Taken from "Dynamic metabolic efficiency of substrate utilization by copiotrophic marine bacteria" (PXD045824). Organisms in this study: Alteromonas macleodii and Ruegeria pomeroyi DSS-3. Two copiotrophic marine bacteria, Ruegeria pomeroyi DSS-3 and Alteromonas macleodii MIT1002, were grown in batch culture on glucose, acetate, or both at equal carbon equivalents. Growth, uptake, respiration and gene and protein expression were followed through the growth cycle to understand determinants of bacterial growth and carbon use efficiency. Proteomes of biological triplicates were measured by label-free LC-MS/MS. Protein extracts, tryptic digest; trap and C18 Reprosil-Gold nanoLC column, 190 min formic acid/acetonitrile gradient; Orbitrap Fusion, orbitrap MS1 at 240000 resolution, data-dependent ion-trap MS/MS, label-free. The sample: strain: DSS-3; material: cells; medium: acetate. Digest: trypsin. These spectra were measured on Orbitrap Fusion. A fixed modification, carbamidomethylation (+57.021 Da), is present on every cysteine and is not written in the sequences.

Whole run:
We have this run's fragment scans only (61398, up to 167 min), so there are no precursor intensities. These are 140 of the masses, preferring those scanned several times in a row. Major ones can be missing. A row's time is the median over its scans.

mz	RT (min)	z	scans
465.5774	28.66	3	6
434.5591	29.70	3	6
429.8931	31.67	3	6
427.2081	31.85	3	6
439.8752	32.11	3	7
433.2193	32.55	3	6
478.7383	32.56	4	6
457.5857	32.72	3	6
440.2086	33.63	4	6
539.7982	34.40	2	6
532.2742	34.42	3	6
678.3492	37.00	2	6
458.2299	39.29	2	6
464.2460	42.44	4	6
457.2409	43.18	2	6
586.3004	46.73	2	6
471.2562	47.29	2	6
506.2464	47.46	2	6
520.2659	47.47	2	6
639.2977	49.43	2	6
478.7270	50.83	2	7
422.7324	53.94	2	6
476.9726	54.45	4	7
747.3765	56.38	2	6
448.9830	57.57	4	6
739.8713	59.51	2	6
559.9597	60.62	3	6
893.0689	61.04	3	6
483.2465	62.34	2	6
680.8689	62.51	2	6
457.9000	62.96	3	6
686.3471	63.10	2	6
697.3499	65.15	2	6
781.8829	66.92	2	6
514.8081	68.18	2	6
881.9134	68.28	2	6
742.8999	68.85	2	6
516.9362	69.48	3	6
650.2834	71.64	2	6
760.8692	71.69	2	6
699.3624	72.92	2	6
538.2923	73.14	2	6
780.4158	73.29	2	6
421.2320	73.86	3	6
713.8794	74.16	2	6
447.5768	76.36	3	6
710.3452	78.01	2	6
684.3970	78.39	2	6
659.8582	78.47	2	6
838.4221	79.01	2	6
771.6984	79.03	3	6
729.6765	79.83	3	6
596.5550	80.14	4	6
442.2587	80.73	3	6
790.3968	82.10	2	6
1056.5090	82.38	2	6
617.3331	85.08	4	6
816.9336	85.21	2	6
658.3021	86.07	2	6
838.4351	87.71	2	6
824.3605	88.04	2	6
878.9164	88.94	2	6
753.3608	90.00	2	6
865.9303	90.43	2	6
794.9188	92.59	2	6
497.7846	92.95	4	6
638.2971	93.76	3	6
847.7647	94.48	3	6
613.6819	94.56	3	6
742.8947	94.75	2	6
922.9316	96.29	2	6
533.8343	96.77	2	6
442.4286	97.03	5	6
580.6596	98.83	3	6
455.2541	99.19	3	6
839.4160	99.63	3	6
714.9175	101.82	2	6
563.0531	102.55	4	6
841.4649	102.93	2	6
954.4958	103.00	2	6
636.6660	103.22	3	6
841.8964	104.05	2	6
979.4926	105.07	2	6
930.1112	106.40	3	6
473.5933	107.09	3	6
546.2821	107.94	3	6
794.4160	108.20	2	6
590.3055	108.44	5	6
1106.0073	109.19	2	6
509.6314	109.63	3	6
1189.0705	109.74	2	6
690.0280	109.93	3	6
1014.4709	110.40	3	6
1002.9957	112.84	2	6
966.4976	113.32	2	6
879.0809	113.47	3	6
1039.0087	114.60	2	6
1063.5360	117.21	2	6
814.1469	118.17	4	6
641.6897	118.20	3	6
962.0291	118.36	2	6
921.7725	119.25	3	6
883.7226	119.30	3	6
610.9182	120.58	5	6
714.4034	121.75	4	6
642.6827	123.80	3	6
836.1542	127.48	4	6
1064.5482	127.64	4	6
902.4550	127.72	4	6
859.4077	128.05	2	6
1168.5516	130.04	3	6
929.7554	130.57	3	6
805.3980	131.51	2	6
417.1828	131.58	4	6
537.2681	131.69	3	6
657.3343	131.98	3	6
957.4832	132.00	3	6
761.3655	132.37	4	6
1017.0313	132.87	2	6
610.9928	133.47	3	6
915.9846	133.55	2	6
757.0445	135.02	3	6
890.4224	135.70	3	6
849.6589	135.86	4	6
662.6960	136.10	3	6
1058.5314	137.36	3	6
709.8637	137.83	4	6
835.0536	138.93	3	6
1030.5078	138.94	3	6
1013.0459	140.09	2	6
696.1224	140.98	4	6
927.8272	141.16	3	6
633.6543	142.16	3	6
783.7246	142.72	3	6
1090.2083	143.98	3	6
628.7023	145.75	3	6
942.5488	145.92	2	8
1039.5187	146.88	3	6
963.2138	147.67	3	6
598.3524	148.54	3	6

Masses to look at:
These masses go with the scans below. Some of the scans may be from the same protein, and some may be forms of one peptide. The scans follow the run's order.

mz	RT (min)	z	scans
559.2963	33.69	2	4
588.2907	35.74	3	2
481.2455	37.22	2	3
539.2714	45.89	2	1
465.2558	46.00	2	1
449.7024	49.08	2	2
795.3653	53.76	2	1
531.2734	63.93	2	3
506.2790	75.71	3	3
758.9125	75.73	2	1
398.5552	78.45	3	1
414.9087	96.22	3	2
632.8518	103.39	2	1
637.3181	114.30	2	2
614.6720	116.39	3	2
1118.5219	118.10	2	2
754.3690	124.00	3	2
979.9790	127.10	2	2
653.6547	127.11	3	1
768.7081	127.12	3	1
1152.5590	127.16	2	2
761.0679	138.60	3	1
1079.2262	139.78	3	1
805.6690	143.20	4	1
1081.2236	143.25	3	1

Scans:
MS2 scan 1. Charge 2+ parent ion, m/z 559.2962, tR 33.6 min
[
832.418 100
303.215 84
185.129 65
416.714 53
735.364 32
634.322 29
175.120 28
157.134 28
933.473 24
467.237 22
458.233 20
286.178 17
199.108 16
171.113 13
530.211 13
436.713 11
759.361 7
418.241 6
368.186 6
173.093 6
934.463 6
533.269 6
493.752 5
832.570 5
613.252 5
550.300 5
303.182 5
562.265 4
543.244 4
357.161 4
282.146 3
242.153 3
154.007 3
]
Sequence: LATPTTDDKR (confident, 99%)
Source protein: Tryptophan synthase alpha chain (trpA, Q5LV87)
Interpreted peaks: {"157.134": "a(2)", "171.113": "internal-TP-CO", "173.093": "internal-AT", "175.120": "y(1)", "185.129": "b(2)", "199.108": "internal-TP", "286.178": "b(3)", "303.215": "y(2)", "368.186": "y(6)^2", "416.714": "y(7)^2", "418.241": "y(3)", "458.233": "y(8)-H2O^2", "467.237": "y(8)^2", "493.752": "y(9)-H2O^2", "530.211": "internal-PTTDD", "533.269": "y(4)", "634.322": "y(5)", "735.364": "y(6)", "832.418": "y(7)", "933.473": "y(8)"}

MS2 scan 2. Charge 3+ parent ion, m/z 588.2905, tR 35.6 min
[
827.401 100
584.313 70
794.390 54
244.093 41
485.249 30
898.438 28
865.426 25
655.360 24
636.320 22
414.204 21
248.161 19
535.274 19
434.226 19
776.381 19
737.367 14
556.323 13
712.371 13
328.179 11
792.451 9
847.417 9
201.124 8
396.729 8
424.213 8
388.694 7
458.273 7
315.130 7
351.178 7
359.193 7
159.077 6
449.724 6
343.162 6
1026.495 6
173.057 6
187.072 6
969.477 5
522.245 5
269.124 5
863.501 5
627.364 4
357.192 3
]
Sequence: RQEAVAGDAAGTTTGETK (confident, 99%)
Source protein: DNA-binding response regulator ChvI (chvI, Q5LVJ1)
Interpreted peaks: {"159.077": "internal-GT", "173.057": "internal-GD", "187.072": "internal-DA", "244.093": "internal-AGD", "248.161": "y(2)", "315.130": "internal-AGDA", "328.179": "b(6)^2", "343.162": "internal-VAGD", "359.193": "y(3)-H2O", "388.694": "y(8)-H2O^2", "414.204": "b(3)", "424.213": "y(9)-H2O^2", "434.226": "y(4)", "449.724": "b(9)^2", "485.249": "b(4)", "535.274": "y(5)", "556.323": "a(5)", "584.313": "b(5)", "636.320": "y(6)", "655.360": "b(6)", "712.371": "b(7)", "737.367": "y(7)", "776.381": "y(8)-H2O", "794.390": "y(8)", "827.401": "b(8)", "847.417": "y(9)-H2O", "865.426": "y(9)", "898.438": "b(9)", "969.477": "b(10)", "1026.495": "b(11)"}

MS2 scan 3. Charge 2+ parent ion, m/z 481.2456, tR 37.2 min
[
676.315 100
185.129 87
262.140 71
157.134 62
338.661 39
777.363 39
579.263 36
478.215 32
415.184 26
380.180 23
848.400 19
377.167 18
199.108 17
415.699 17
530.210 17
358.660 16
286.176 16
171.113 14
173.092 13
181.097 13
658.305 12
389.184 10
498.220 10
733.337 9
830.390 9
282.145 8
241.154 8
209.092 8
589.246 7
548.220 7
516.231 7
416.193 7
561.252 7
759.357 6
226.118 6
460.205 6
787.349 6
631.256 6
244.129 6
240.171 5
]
Relative to scan 1, this peptide measures about 156.10 Da lighter. The peaks in common include scan 1's b(2) and b(3). Shifted by that mass: that scan's y(3) to 262.140 (y(2) here), y(4) to 377.167 (y(3) here), y(5) to 478.215 (y(4) here), y(6) to 579.263 (y(5) here), y(7) to 676.315 (y(6) here).
Sequence: LATPTTDDK (confident, 99%)
Source protein: Tryptophan synthase alpha chain (trpA, Q5LV87)
Interpreted peaks: {"157.134": "a(2)", "171.113": "internal-TP-CO", "173.092": "internal-AT", "181.097": "internal-TP-H2O", "185.129": "b(2)", "199.108": "internal-TP", "244.129": "y(2)-H2O", "262.140": "y(2)", "286.176": "b(3)", "338.661": "y(6)^2", "377.167": "y(3)", "380.180": "y(7)-H2O^2", "389.184": "y(7)^2", "415.184": "internal-PTTD", "415.699": "y(8)-H2O^2", "416.193": "y(8)-NH3^2", "460.205": "y(4)-H2O", "478.215": "y(4)", "530.210": "internal-PTTDD", "561.252": "y(5)-H2O", "579.263": "y(5)", "658.305": "y(6)-H2O", "676.315": "y(6)", "759.357": "y(7)-H2O", "777.363": "y(7)", "830.390": "y(8)-H2O", "848.400": "y(8)"}

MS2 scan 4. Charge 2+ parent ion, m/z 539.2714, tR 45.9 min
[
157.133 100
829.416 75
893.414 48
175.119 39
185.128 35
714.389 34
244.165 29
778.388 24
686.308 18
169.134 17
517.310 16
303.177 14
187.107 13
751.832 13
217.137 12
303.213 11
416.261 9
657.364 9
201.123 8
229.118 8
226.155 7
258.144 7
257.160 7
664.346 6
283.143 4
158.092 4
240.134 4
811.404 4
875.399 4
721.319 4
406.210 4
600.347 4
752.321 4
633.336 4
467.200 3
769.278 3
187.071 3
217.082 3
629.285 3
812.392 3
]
Sequence: ALDGGM(ox)TLQR (confident, 99%)
Source protein: Tryptophan synthase alpha chain (trpA, Q5LV87)
Interpreted peaks: {"157.133": "a(2)", "158.092": "y(1)-NH3", "175.119": "y(1)", "185.128": "b(2)", "201.123": "internal-LD-CO", "229.118": "internal-LD", "303.177": "y(2)", "416.261": "y(3)", "517.310": "y(4)", "600.347": "y(5)-CH4SO", "657.364": "y(6)-CH4SO", "664.346": "y(5)", "714.389": "y(7)-CH4SO", "778.388": "y(7)", "829.416": "y(8)-CH4SO", "875.399": "y(8)-H2O", "893.414": "y(8)"}

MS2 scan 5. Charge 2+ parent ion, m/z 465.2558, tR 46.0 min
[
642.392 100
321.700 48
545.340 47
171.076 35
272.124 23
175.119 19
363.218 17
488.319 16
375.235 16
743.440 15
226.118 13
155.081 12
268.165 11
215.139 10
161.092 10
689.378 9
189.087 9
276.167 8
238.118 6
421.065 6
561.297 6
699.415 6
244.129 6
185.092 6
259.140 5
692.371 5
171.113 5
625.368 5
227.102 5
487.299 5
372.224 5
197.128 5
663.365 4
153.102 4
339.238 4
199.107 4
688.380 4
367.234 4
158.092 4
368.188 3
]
Sequence: LEEIAQAR (possible, 60%); anything else (possible, 40%)
Source protein: Beta-lactamase hydrolase-like protein phosphatase-like domain-containing protein (SPO1027, Q5LUM6), if the peptide is right
Interpreted peaks: {"158.092": "y(1)-NH3", "175.119": "y(1)", "215.139": "a(2)"}

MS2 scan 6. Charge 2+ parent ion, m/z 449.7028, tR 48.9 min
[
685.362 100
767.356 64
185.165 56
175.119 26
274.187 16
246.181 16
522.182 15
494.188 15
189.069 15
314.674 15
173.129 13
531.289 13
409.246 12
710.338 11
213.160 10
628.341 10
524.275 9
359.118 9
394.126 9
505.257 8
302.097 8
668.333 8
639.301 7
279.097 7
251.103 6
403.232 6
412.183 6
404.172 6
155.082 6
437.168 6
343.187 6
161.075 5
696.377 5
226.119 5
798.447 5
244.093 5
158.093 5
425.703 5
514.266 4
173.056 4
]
Sequence: MGADDYVK (confident, 99%)
Source protein: DNA-binding response regulator ChvI (chvI, Q5LVJ1)
Interpreted peaks: {"161.075": "a(2)", "189.069": "b(2)", "244.093": "internal-GAD", "246.181": "y(2)", "302.097": "internal-ADD", "359.118": "internal-GADD", "394.126": "internal-DDY", "409.246": "y(3)", "524.275": "y(4)", "639.301": "y(5)", "710.338": "y(6)", "767.356": "y(7)"}
Probable co-eluting peptide: VIGPQEVR [z=2] - y(1) 175.119, b(2) 213.160, y(2) 274.187, y(3) 403.232, y(4) 531.289, y(5) 628.341, y(6) 685.362, y(7) 798.447

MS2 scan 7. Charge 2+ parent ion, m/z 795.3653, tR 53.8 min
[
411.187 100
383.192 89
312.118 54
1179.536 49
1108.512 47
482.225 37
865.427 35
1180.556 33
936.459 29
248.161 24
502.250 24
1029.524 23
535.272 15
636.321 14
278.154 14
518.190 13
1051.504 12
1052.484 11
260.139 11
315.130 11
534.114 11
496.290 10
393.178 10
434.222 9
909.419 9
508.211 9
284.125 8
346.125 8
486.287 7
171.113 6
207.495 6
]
Relative to scan 2, this peptide measures about 173.13 Da lighter. Recurring here: scan 2's y(2), y(4), y(5), y(6) and y(9). Shifted by that mass: that scan's b(4) to 312.118 (b(3) here), b(5) to 411.187 (b(4) here), b(6) to 482.225 (b(5) here).
Sequence: (pyro)-QEAVAGDAAGTTTGETK (confident, 99%)
Source protein: DNA-binding response regulator ChvI (chvI, Q5LVJ1)
Interpreted peaks: {"171.113": "internal-AV", "248.161": "y(2)", "284.125": "a(3)", "312.118": "b(3)", "315.130": "internal-AGDA", "383.192": "a(4)", "393.178": "b(4)-H2O", "411.187": "b(4)", "434.222": "y(4)", "482.225": "b(5)", "535.272": "y(5)", "636.321": "y(6)", "865.427": "y(9)", "936.459": "y(10)", "1051.504": "y(11)", "1108.512": "y(12)", "1179.536": "y(13)"}

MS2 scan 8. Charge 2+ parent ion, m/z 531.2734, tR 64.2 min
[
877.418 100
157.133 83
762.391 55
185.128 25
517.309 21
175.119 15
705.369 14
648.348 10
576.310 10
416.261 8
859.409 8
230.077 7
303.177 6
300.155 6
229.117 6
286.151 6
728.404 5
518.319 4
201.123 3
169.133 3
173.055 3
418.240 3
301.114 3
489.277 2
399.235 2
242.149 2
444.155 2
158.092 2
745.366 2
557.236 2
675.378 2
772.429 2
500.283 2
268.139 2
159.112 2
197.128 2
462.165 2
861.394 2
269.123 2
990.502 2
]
Compared with scan 4, the neutral mass is about 16.00 Da lighter. Shared peaks include scan 4's b(2), y(1), y(2), y(3) and y(4). Moved by the same mass: scan 4's y(5) to 648.348, y(7) to 762.391, y(8) to 877.418.
Sequence: ALDGGMTLQR (confident, 99%)
Source protein: Tryptophan synthase alpha chain (trpA, Q5LV87)
Interpreted peaks: {"157.133": "a(2)", "158.092": "y(1)-NH3", "173.055": "internal-DG", "175.119": "y(1)", "185.128": "b(2)", "201.123": "internal-LD-CO", "229.117": "internal-LD", "230.077": "internal-DGG", "242.149": "internal-LQ", "286.151": "y(2)-NH3", "300.155": "b(3)", "303.177": "y(2)", "399.235": "y(3)-NH3", "416.261": "y(3)", "500.283": "y(4)-NH3", "517.309": "y(4)", "648.348": "y(5)", "705.369": "y(6)", "745.366": "y(7)-NH3", "762.391": "y(7)", "859.409": "y(8)-H2O", "877.418": "y(8)", "990.502": "y(9)"}
Probable co-eluting peptide: VSLQTSGGSPVSAATAR [z=3] - y(4) 418.240, y(5) 489.277, y(6) 576.310, y(7) 675.378, y(8) 772.429

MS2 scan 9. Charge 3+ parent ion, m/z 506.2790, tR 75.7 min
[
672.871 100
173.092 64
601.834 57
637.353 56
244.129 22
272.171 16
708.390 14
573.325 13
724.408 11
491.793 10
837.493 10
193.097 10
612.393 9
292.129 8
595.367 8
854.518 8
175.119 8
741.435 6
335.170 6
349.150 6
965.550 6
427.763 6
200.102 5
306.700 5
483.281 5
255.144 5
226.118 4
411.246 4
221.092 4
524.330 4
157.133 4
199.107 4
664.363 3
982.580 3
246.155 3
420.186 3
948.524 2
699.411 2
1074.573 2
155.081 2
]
Sequence: TAAAGYQLEALRPR (confident, 99%)
Source protein: Beta-lactamase hydrolase-like protein phosphatase-like domain-containing protein (SPO1027, Q5LUM6)
Interpreted peaks: {"155.081": "b(2)-H2O", "173.092": "b(2)", "175.119": "y(1)", "193.097": "internal-GY-CO", "200.102": "internal-AAG", "221.092": "internal-GY", "226.118": "b(3)-H2O", "244.129": "b(3)", "255.144": "y(2)-NH3", "272.171": "y(2)", "292.129": "internal-YQ", "306.700": "y(5)^2", "349.150": "internal-GYQ", "411.246": "y(3)-NH3", "420.186": "internal-AGYQ", "427.763": "y(7)^2", "483.281": "y(8)-NH3^2", "491.793": "y(8)^2", "524.330": "y(4)-NH3", "573.325": "y(9)^2", "595.367": "y(5)-NH3", "601.834": "y(10)^2", "612.393": "y(5)", "637.353": "y(11)^2", "664.363": "y(12)-NH3^2", "672.871": "y(12)^2", "708.390": "y(13)^2", "724.408": "y(6)-NH3", "741.435": "y(6)", "837.493": "y(7)-NH3", "854.518": "y(7)", "965.550": "y(8)-NH3", "982.580": "y(8)"}

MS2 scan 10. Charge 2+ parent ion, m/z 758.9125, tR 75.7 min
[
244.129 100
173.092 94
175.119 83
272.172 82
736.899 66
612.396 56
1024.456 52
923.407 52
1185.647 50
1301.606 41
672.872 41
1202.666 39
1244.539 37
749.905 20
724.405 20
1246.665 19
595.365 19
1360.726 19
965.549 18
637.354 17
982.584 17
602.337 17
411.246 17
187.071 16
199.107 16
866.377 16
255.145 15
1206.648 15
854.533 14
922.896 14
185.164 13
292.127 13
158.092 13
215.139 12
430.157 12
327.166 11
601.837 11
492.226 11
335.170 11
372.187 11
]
Same neutral mass as scan 9, at another charge and at about the same time. Recurring here: that scan's b(3), y(1), y(2), y(5), y(8), y(10)^2, y(11)^2 and y(12)^2.
Sequence: TAAAGYQLEALRPR (confident, 99%)
Source protein: Beta-lactamase hydrolase-like protein phosphatase-like domain-containing protein (SPO1027, Q5LUM6)
Interpreted peaks: {"158.092": "y(1)-NH3", "173.092": "b(2)", "175.119": "y(1)", "244.129": "b(3)", "255.145": "y(2)-NH3", "272.172": "y(2)", "292.127": "internal-YQ", "372.187": "b(5)", "411.246": "y(3)-NH3", "595.365": "y(5)-NH3", "601.837": "y(10)^2", "612.396": "y(5)", "637.354": "y(11)^2", "672.872": "y(12)^2", "724.405": "y(6)-NH3", "749.905": "p-H2O^2", "965.549": "y(8)-NH3", "982.584": "y(8)", "1185.647": "y(10)-NH3", "1202.666": "y(10)"}

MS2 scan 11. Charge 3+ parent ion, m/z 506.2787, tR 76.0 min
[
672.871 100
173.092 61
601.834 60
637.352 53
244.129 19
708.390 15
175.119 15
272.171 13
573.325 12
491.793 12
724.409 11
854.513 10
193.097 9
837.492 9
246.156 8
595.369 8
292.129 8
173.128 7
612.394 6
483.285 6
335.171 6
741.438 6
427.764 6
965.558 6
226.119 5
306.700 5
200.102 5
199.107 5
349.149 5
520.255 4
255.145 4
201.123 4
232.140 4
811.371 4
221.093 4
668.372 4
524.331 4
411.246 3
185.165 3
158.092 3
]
The same precursor as scan 9 and at about the same time. Shared peaks include scan 9's y(7), y(7)^2, y(8)^2, y(9)^2, y(10)^2, y(11)^2, y(12)^2 and y(13)^2.
Sequence: TAAAGYQLEALRPR (confident, 99%)
Source protein: Beta-lactamase hydrolase-like protein phosphatase-like domain-containing protein (SPO1027, Q5LUM6)
Interpreted peaks: {"158.092": "y(1)-NH3", "173.092": "b(2)", "175.119": "y(1)", "193.097": "internal-GY-CO", "200.102": "internal-AAG", "221.093": "internal-GY", "226.119": "b(3)-H2O", "244.129": "b(3)", "255.145": "y(2)-NH3", "272.171": "y(2)", "292.129": "internal-YQ", "306.700": "y(5)^2", "349.149": "internal-GYQ", "411.246": "y(3)-NH3", "427.764": "y(7)^2", "491.793": "y(8)^2", "524.331": "y(4)-NH3", "573.325": "y(9)^2", "595.369": "y(5)-NH3", "601.834": "y(10)^2", "612.394": "y(5)", "637.352": "y(11)^2", "672.871": "y(12)^2", "708.390": "y(13)^2", "724.409": "y(6)-NH3", "741.438": "y(6)", "837.492": "y(7)-NH3", "854.513": "y(7)", "965.558": "y(8)-NH3"}

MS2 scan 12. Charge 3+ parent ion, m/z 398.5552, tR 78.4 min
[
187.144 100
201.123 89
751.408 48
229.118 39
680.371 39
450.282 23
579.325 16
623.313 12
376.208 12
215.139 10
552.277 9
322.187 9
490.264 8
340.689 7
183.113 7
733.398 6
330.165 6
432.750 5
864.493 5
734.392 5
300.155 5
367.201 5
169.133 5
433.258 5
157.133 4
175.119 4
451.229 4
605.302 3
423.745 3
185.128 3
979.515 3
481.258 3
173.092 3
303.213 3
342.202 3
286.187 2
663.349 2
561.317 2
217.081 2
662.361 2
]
Sequence: TLDLATEFRK (confident, 99%)
Source protein: Tryptophan synthase alpha chain (trpA, Q5LV87)
Interpreted peaks: {"157.133": "internal-LA-CO", "173.092": "internal-AT", "185.128": "internal-LA", "187.144": "a(2)", "201.123": "internal-LD-CO", "215.139": "b(2)", "229.118": "internal-LD", "286.187": "y(2)-NH3", "300.155": "internal-DLA", "303.213": "y(2)", "330.165": "b(3)", "340.689": "y(5)^2", "342.202": "internal-LDL", "367.201": "y(6)-H2O^2", "376.208": "y(6)^2", "423.745": "y(7)-H2O^2", "432.750": "y(7)^2", "433.258": "y(3)-NH3", "450.282": "y(3)", "481.258": "y(8)-H2O^2", "490.264": "y(8)^2", "561.317": "y(4)-H2O", "579.325": "y(4)", "662.361": "y(5)-H2O", "663.349": "y(5)-NH3", "680.371": "y(5)", "733.398": "y(6)-H2O", "751.408": "y(6)", "864.493": "y(7)", "979.515": "y(8)"}

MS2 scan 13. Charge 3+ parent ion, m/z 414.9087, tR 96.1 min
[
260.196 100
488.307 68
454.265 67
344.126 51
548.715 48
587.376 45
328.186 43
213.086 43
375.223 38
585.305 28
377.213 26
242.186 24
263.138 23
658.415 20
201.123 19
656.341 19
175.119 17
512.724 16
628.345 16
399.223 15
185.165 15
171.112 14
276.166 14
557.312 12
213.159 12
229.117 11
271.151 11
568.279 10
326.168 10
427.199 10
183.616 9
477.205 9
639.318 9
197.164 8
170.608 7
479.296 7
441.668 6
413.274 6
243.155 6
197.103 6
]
Sequence: KLPDMAVLDIK (confident, 99%)
Source protein: DNA-binding response regulator ChvI (chvI, Q5LVJ1)
Interpreted peaks: {"171.112": "internal-AV", "185.165": "internal-VL-CO", "201.123": "internal-LD-CO", "213.086": "internal-PD", "213.159": "internal-VL", "229.117": "internal-LD", "242.186": "b(2)", "260.196": "y(2)", "326.168": "internal-LPD", "328.186": "internal-VLD", "344.126": "internal-PDM", "375.223": "y(3)", "399.223": "internal-AVLD", "454.265": "b(4)", "488.307": "y(4)", "557.312": "a(5)", "568.279": "b(5)-NH3", "585.305": "b(5)", "587.376": "y(5)", "628.345": "a(6)", "639.318": "b(6)-NH3", "656.341": "b(6)", "658.415": "y(6)"}

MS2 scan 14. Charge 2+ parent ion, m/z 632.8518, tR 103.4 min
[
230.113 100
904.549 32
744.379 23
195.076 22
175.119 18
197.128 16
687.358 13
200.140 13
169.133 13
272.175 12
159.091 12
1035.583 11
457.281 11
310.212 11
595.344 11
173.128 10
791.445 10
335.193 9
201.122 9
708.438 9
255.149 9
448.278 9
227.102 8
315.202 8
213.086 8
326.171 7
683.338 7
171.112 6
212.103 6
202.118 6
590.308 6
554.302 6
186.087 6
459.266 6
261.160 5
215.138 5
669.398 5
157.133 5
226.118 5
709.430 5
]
Sequence: TQMPVIFLTSK (confident, 99%)
Source protein: DNA-binding response regulator ChvI (chvI, Q5LVJ1)
Interpreted peaks: {"169.133": "internal-PV-CO", "197.128": "internal-PV", "202.118": "a(2)", "212.103": "b(2)-H2O", "213.086": "b(2)-NH3", "215.138": "internal-LT", "230.113": "b(2)", "261.160": "internal-IF", "310.212": "internal-PVI", "335.193": "y(3)", "448.278": "y(4)", "457.281": "internal-PVIF", "595.344": "y(5)", "904.549": "y(8)", "1035.583": "y(9)"}
Probable co-eluting peptide: LGNPLDPETTIGPMANVR [z=3] - b(2) 171.112, y(1) 175.119, y(4) 459.266, y(5) 590.308, y(6) 687.358, y(7) 744.379

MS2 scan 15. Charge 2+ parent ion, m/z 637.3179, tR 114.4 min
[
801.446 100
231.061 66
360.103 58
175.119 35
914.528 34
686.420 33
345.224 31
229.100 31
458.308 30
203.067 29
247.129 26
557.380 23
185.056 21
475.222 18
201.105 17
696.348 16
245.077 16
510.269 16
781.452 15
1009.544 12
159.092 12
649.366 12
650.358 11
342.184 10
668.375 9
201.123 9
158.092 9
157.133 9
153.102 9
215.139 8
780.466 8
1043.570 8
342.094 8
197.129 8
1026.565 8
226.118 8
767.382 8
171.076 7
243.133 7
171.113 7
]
Sequence: DDEIDEVLGLR (confident, 99%)
Source protein: DNA-binding response regulator ChvI (chvI, Q5LVJ1)
Interpreted peaks: {"158.092": "y(1)-NH3", "171.113": "internal-LG", "175.119": "y(1)", "203.067": "a(2)", "215.139": "internal-EI-CO", "231.061": "b(2)", "243.133": "internal-EI", "245.077": "internal-DE", "342.094": "b(3)-H2O", "345.224": "y(3)", "360.103": "b(3)", "458.308": "y(4)", "557.380": "y(5)", "686.420": "y(6)", "801.446": "y(7)", "914.528": "y(8)", "1043.570": "y(9)"}

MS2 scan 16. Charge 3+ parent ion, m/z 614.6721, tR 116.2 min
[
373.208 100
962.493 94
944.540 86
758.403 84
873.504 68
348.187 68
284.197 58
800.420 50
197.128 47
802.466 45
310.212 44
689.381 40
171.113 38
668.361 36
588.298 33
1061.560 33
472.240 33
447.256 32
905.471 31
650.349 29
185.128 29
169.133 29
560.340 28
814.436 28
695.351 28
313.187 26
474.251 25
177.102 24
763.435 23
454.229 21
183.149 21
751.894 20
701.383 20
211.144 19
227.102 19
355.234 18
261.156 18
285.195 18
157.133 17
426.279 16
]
Sequence: AATDLPVIVGFGINTPEK (confident, 99%)
Source protein: Tryptophan synthase alpha chain (trpA, Q5LV87)
Interpreted peaks: {"310.212": "internal-LPV", "373.208": "y(3)", "454.229": "b(5)-H2O", "472.240": "b(5)", "474.251": "y(4)", "588.298": "y(5)", "650.349": "b(7)-H2O", "668.361": "b(7)", "701.383": "y(6)", "758.403": "y(7)", "763.435": "b(8)-H2O", "905.471": "y(8)", "962.493": "y(9)", "1061.560": "y(10)"}

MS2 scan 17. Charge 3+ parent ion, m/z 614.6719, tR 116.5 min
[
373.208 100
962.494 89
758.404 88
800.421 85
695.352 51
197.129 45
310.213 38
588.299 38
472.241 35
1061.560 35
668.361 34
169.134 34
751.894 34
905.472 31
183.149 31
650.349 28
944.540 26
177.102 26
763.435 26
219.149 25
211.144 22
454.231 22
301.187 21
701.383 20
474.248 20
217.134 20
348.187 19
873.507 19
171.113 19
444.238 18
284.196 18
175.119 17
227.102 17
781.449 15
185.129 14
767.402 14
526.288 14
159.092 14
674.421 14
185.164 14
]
The same precursor as scan 16 and at about the same time. Shared peaks include that scan's b(7), y(3), y(5), y(6), y(7), y(8), y(9) and y(10).
Sequence: AATDLPVIVGFGINTPEK (confident, 99%)
Source protein: Tryptophan synthase alpha chain (trpA, Q5LV87)
Interpreted peaks: {"169.134": "internal-PV-CO", "171.113": "internal-GI", "183.149": "internal-LP-CO", "197.129": "internal-PV", "211.144": "internal-LP", "227.102": "internal-PE", "310.213": "internal-LPV", "373.208": "y(3)", "444.238": "y(8)-H2O^2", "454.231": "b(5)-H2O", "472.241": "b(5)", "588.299": "y(5)", "650.349": "b(7)-H2O", "668.361": "b(7)", "701.383": "y(6)", "758.404": "y(7)", "763.435": "b(8)-H2O", "781.449": "b(8)", "905.472": "y(8)", "962.494": "y(9)", "1061.560": "y(10)"}

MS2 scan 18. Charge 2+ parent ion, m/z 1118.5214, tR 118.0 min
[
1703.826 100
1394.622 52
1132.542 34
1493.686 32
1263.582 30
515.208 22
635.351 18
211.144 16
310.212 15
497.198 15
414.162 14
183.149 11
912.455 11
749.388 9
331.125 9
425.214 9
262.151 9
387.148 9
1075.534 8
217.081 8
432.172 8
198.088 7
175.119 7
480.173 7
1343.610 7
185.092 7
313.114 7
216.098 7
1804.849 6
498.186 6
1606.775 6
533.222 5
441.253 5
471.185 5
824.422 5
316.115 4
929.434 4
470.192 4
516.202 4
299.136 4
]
Sequence: TDNTTPIVMMGYYNPIYSR (confident, 99%)
Source protein: Tryptophan synthase alpha chain (trpA, Q5LV87)
Interpreted peaks: {"175.119": "y(1)", "183.149": "internal-PI-CO", "198.088": "internal-NT-H2O", "211.144": "internal-PI", "216.098": "internal-NT", "217.081": "b(2)", "262.151": "y(2)", "310.212": "internal-PIV", "313.114": "b(3)-H2O", "331.125": "b(3)", "414.162": "b(4)-H2O", "425.214": "y(3)", "432.172": "b(4)", "441.253": "internal-PIVM", "515.208": "b(5)-H2O", "533.222": "b(5)", "635.351": "y(5)", "749.388": "y(6)", "824.422": "b(8)-H2O", "912.455": "y(7)", "1132.542": "y(9)", "1263.582": "y(10)", "1394.622": "y(11)", "1493.686": "y(12)", "1606.775": "y(13)", "1703.826": "y(14)"}

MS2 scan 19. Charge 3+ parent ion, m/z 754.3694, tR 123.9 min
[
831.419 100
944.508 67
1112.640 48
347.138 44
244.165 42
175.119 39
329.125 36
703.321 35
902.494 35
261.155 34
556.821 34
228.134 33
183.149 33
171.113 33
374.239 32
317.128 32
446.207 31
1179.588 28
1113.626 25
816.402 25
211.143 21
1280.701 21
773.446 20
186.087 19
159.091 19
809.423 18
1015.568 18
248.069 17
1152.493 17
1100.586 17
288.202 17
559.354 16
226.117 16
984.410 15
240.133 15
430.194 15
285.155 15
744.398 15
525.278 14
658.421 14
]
Sequence: CSVVWALGQCGVLGADDVLNK (confident, 99%)
Source protein: Beta-lactamase hydrolase-like protein phosphatase-like domain-containing protein (SPO1027, Q5LUM6)
Interpreted peaks: {"159.091": "imm(W)", "171.113": "internal-LG", "186.087": "internal-GQ", "228.134": "internal-LN", "248.069": "b(2)", "261.155": "y(2)", "317.128": "internal-CGV", "329.125": "b(3)-H2O", "347.138": "b(3)", "374.239": "y(3)", "446.207": "b(4)", "703.321": "b(6)", "816.402": "b(7)", "831.419": "y(8)", "944.508": "y(9)", "1100.586": "y(11)"}

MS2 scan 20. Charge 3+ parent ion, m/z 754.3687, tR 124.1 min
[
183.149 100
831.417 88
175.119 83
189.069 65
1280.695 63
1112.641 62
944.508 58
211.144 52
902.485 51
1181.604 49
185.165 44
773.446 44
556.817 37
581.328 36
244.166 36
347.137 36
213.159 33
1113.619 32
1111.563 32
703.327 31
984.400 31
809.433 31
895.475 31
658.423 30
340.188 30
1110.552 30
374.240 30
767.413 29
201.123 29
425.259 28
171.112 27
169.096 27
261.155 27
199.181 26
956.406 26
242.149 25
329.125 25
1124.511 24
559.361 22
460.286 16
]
Same precursor as scan 19 and at about the same time. Recurring here: that scan's b(3), b(6), y(2), y(3), y(8) and y(9).
Sequence: CSVVWALGQCGVLGADDVLNK (probable, 90%)
Source protein: Beta-lactamase hydrolase-like protein phosphatase-like domain-containing protein (SPO1027, Q5LUM6)
Interpreted peaks: {"261.155": "y(2)", "329.125": "b(3)-H2O", "347.137": "b(3)", "374.240": "y(3)", "703.327": "b(6)", "831.417": "y(8)", "944.508": "y(9)"}
Probable co-eluting peptide: MGLPIEQLVVATNQNDILHR [z=3] - y(1) 175.119, b(2) 189.069, y(3) 425.259, y(6) 767.413, y(7) 895.475, y(10) 1181.604

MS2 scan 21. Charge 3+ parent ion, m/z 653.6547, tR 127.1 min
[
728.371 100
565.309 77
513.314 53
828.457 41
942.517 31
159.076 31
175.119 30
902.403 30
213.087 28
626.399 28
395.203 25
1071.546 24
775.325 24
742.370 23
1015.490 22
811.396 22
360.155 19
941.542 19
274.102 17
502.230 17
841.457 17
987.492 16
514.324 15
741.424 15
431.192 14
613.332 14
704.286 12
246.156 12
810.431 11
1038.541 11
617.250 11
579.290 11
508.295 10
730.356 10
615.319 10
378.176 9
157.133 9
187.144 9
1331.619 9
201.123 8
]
Sequence: SADPDFAAIETLYGIGYR (confident, 99%)
Source protein: DNA-binding response regulator ChvI (chvI, Q5LVJ1)
Interpreted peaks: {"159.076": "b(2)", "175.119": "y(1)", "213.087": "internal-DP", "274.102": "b(3)", "360.155": "internal-PDF", "378.176": "y(3)-NH3", "395.203": "y(3)", "431.192": "internal-PDFA", "502.230": "internal-PDFAA", "565.309": "y(5)", "704.286": "b(7)", "728.371": "y(6)", "775.325": "b(8)", "841.457": "y(7)", "1071.546": "y(9)"}
Probable co-eluting peptide: RLDEVECIISDLPGIAR [z=3] - y(2) 246.156, y(5) 513.314, b(5) 613.332, y(6) 626.399, y(7) 741.424, b(6) 742.370, y(8) 828.457, b(7) 902.403, y(9) 941.542, b(8) 1015.490

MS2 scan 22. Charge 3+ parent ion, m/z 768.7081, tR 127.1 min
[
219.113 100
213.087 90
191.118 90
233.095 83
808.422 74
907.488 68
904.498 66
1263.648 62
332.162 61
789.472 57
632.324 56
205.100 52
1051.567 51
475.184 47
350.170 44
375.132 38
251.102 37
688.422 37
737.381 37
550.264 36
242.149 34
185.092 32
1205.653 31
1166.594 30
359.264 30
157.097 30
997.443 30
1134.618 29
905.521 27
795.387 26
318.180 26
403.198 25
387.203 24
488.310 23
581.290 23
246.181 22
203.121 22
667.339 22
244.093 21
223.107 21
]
Sequence: AFVSYVMAGDPDFDTSLELVK (confident, 99%)
Source protein: Tryptophan synthase alpha chain (trpA, Q5LV87)
Interpreted peaks: {"185.092": "internal-DP-CO", "191.118": "a(2)", "213.087": "internal-DP", "219.113": "b(2)", "223.107": "internal-SY-CO", "244.093": "internal-AGD", "246.181": "y(2)", "251.102": "internal-SY", "318.180": "b(3)", "350.170": "internal-VSY", "359.264": "y(3)", "375.132": "internal-MAGD", "387.203": "b(4)-H2O", "475.184": "internal-DPDF", "488.310": "y(4)", "550.264": "b(5)-H2O", "632.324": "y(11)^2", "667.339": "b(6)", "688.422": "y(6)", "789.472": "y(7)", "904.498": "y(8)", "1051.567": "y(9)", "1166.594": "y(10)", "1263.648": "y(11)"}
Probable co-eluting peptide: TMVANLVAGVTEGFK [z=2] - b(2) 233.095, b(3) 332.162, b(4) 403.198, y(5) 581.290, y(7) 737.381, y(8) 808.422, y(9) 907.488, y(11) 1134.618, y(12) 1205.653

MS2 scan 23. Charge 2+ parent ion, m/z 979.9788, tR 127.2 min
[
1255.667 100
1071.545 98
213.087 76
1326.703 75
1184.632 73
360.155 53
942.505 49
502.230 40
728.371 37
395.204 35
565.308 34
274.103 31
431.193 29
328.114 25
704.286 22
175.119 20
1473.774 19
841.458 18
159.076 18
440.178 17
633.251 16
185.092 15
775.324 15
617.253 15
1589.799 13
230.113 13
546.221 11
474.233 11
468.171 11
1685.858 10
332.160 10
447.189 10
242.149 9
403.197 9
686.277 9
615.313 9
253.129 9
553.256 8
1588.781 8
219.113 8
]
The same neutral mass as scan 21, at another charge and at about the same time. Shared peaks include that scan's b(7), b(8), y(1), y(3), y(5), y(6), y(7) and y(9).
Sequence: SADPDFAAIETLYGIGYR (confident, 99%)
Source protein: DNA-binding response regulator ChvI (chvI, Q5LVJ1)
Interpreted peaks: {"159.076": "b(2)", "175.119": "y(1)", "185.092": "internal-DP-CO", "213.087": "internal-DP", "219.113": "internal-FA", "274.103": "b(3)", "328.114": "internal-DPD", "360.155": "internal-PDF", "395.204": "y(3)", "431.193": "internal-PDFA", "468.171": "b(5)-H2O", "502.230": "internal-PDFAA", "565.308": "y(5)", "615.313": "internal-PDFAAI", "633.251": "b(6)", "686.277": "b(7)-H2O", "704.286": "b(7)", "728.371": "y(6)", "775.324": "b(8)", "841.458": "y(7)", "942.505": "y(8)", "1071.545": "y(9)", "1184.632": "y(10)", "1255.667": "y(11)", "1326.703": "y(12)", "1473.774": "y(13)", "1685.858": "y(15)"}

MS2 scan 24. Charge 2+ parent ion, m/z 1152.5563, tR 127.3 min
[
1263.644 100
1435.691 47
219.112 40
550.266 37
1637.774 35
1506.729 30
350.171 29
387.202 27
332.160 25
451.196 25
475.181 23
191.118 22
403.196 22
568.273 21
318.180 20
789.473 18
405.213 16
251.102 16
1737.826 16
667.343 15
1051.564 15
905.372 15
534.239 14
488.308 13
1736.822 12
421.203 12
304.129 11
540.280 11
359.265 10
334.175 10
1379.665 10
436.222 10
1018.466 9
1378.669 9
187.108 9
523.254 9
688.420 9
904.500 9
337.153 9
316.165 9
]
Same neutral mass as scan 22, at another charge and at about the same time. The peaks in common include scan 22's b(6), y(3), y(4), y(6), y(7), y(8), y(9) and y(11).
Sequence: AFVSYVMAGDPDFDTSLELVK (confident, 99%)
Source protein: Tryptophan synthase alpha chain (trpA, Q5LV87)
Interpreted peaks: {"187.108": "internal-VS", "191.118": "a(2)", "219.112": "b(2)", "251.102": "internal-SY", "316.165": "internal-FVS-H2O", "318.180": "b(3)", "332.160": "internal-VSY-H2O", "334.175": "internal-FVS", "350.171": "internal-VSY", "359.265": "y(3)", "387.202": "b(4)-H2O", "405.213": "b(4)", "475.181": "internal-DPDF", "488.308": "y(4)", "540.280": "a(5)", "550.266": "b(5)-H2O", "568.273": "b(5)", "667.343": "b(6)", "688.420": "y(6)", "789.473": "y(7)", "904.500": "y(8)", "1051.564": "y(9)", "1263.644": "y(11)", "1378.669": "y(12)", "1379.665": "y(12) iso1", "1435.691": "y(13)", "1506.729": "y(14)", "1637.774": "y(15)", "1736.822": "y(16)", "1737.826": "y(16) iso1"}

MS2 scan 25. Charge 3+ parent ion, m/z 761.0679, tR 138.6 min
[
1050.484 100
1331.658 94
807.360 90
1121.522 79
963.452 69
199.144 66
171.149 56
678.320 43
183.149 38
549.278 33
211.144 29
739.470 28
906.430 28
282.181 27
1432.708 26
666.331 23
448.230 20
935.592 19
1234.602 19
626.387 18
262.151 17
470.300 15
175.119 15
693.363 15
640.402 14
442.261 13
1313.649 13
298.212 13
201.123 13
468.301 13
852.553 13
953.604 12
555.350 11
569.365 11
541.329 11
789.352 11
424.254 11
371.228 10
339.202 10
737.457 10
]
Sequence: not identified

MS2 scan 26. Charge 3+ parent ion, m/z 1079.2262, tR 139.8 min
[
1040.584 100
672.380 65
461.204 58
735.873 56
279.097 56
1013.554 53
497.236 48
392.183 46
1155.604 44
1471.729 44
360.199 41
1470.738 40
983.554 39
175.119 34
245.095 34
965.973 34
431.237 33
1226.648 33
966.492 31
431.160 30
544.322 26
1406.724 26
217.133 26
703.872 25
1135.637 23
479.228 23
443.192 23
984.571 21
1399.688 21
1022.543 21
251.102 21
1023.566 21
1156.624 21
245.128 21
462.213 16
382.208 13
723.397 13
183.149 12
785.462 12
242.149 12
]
Sequence: GLPGAGVDIIELGLPFTDPM(ox)ADGPTIQLAGQR (probable, 90%)
Source protein: Tryptophan synthase alpha chain (trpA, Q5LV87)
Interpreted peaks: {"175.119": "y(1)", "217.133": "internal-PF-CO", "242.149": "internal-IQ", "245.095": "internal-PM(ox)", "245.128": "internal-PF", "360.199": "y(3)", "382.208": "internal-PGAGV", "431.160": "internal-DPM(ox)A", "431.237": "y(4)", "461.204": "internal-PFTD", "497.236": "internal-PGAGVD", "544.322": "y(5)", "672.380": "y(6)", "703.872": "y(14)-CH4SO^2", "735.873": "y(14)^2", "785.462": "y(7)", "965.973": "y(18)^2", "1022.543": "b(11)", "1023.566": "y(10)-NH3", "1040.584": "y(10)", "1135.637": "b(12)", "1155.604": "y(11)", "1226.648": "y(12)", "1470.738": "y(14)", "1471.729": "y(14) iso1"}

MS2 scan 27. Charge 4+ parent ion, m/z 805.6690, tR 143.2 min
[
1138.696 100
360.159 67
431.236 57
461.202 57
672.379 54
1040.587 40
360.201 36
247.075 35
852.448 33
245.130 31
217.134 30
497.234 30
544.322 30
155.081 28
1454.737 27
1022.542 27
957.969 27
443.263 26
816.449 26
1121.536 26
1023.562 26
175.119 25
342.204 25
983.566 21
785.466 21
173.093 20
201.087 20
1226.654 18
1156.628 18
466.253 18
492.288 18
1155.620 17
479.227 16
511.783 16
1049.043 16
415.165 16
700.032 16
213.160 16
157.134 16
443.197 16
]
Compared with scan 26, the neutral mass is about 16.01 Da lighter. Shared peaks include that scan's y(3), y(4), y(5), y(6), y(7), y(10), y(11) and y(12). Moved by the same mass, divided by the ion's charge: that scan's y(14) to 1454.737, y(18)^2 to 957.969.
Sequence: GLPGAGVDIIELGLPFTDPMADGPTIQLAGQR (probable, 90%)
Source protein: Tryptophan synthase alpha chain (trpA, Q5LV87)
Interpreted peaks: {"175.119": "y(1)", "342.204": "internal-DII", "360.201": "y(3)", "415.165": "internal-DPMA", "431.236": "y(4)", "461.202": "internal-PFTD", "492.288": "y(9)^2", "497.234": "internal-PGAGVD", "544.322": "y(5)", "672.379": "y(6)", "785.466": "y(7)", "957.969": "y(18)^2", "983.566": "y(9)", "1022.542": "b(11)", "1023.562": "y(10)-NH3", "1040.587": "y(10)", "1155.620": "y(11)", "1156.628": "y(11) iso1", "1226.654": "y(12)", "1454.737": "y(14)"}

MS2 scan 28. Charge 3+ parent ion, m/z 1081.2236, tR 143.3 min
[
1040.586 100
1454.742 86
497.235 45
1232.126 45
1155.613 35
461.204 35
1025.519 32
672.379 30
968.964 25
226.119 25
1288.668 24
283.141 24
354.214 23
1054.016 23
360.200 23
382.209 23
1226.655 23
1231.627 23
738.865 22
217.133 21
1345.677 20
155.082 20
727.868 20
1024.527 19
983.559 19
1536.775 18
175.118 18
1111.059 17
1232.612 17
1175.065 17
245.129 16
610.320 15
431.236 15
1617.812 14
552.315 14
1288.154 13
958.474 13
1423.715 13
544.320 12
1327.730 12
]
Compared with scan 27, the neutral mass is about 22.00 Da heavier. The peaks in common include scan 27's y(4), y(5), y(6), y(9), y(10), y(11), y(12) and y(14). Shifted by that mass, divided by the ion's charge: that scan's y(18)^2 to 968.964.
Sequence: GLPGAGVDIIELGLPFTDPMADGPTIQLAGQR and a sodium ion in place of a proton (+21.982 Da), position not fixed by the fragments (probable, 90%)
Source protein: Tryptophan synthase alpha chain (trpA, Q5LV87)
Interpreted peaks: {"155.082": "internal-PG", "175.118": "y(1)", "217.133": "internal-PF-CO", "226.119": "internal-PGA", "245.129": "internal-PF", "283.141": "internal-PGAG", "360.200": "y(3)", "382.209": "internal-PGAGV", "431.236": "y(4)", "497.235": "internal-PGAGVD", "544.320": "y(5)", "552.315": "b(7)", "672.379": "y(6)", "727.868": "y(14)^2", "968.964": "y(18)^2", "983.559": "y(9)", "1024.527": "y(30)^3", "1025.519": "y(19)^2", "1040.586": "y(10)", "1054.016": "y(20)^2", "1155.613": "y(11)", "1175.065": "y(22)^2", "1226.655": "y(12)", "1231.627": "y(23)^2", "1232.126": "y(23)^2 iso1", "1288.154": "y(24)^2", "1345.677": "y(25)^2", "1423.715": "y(27)^2", "1454.742": "y(14)"}

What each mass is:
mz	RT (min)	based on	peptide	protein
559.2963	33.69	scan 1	LATPTTDDKR	trpA
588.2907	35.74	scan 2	RQEAVAGDAAGTTTGETK	chvI
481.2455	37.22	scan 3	LATPTTDDK	trpA
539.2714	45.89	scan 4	ALDGGM(ox)TLQR	trpA
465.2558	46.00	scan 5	LEEIAQAR (uncertain)	Beta-lactamase hydrolase-like protein phosphatase-like domain-containing protein (Q5LUM6), if the peptide is right
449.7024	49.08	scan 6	MGADDYVK	chvI
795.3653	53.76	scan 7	(pyro)-QEAVAGDAAGTTTGETK	chvI
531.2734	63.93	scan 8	ALDGGMTLQR	trpA
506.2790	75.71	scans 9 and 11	TAAAGYQLEALRPR	Beta-lactamase hydrolase-like protein phosphatase-like domain-containing protein (Q5LUM6)
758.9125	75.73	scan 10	TAAAGYQLEALRPR	Beta-lactamase hydrolase-like protein phosphatase-like domain-containing protein (Q5LUM6)
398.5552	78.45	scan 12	TLDLATEFRK	trpA
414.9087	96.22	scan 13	KLPDMAVLDIK	chvI
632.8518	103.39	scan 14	TQMPVIFLTSK	chvI
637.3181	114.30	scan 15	DDEIDEVLGLR	chvI
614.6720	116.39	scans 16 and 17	AATDLPVIVGFGINTPEK	trpA
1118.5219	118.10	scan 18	TDNTTPIVMMGYYNPIYSR	trpA
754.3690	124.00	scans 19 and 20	CSVVWALGQCGVLGADDVLNK	Beta-lactamase hydrolase-like protein phosphatase-like domain-containing protein (Q5LUM6)
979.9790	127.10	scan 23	SADPDFAAIETLYGIGYR	chvI
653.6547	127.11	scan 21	SADPDFAAIETLYGIGYR	chvI
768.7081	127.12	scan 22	AFVSYVMAGDPDFDTSLELVK	trpA
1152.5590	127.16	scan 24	AFVSYVMAGDPDFDTSLELVK	trpA
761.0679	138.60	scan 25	unknown	-
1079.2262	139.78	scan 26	GLPGAGVDIIELGLPFTDPM(ox)ADGPTIQLAGQR	trpA
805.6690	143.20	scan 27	GLPGAGVDIIELGLPFTDPMADGPTIQLAGQR	trpA
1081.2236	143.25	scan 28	GLPGAGVDIIELGLPFTDPMADGPTIQLAGQR and a sodium ion in place of a proton (+21.982 Da), position not fixed by the fragments	trpA

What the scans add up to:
- Scans 1, 3, 4, 8, 12, 16, 17, 18, 22, 24, 26, 27 and 28: 8 peptides of Tryptophan synthase alpha chain (trpA, Q5LV87). These scans cover residues 18-109, 153-162 and 202-219 of its 263 residues.
- Scans 2, 6, 7, 13, 14, 15, 21 and 23: 7 peptides of DNA-binding response regulator ChvI (chvI, Q5LVJ1). These scans cover residues 44-54, 71-100, 118-135 and 213-230 of its 234 residues.
- Scans 9, 10, 11, 19 and 20: 2 peptides of Beta-lactamase hydrolase-like protein phosphatase-like domain-containing protein (SPO1027, Q5LUM6). These scans cover residues 100-134 of its 143 residues. Scan 5 may belong here too.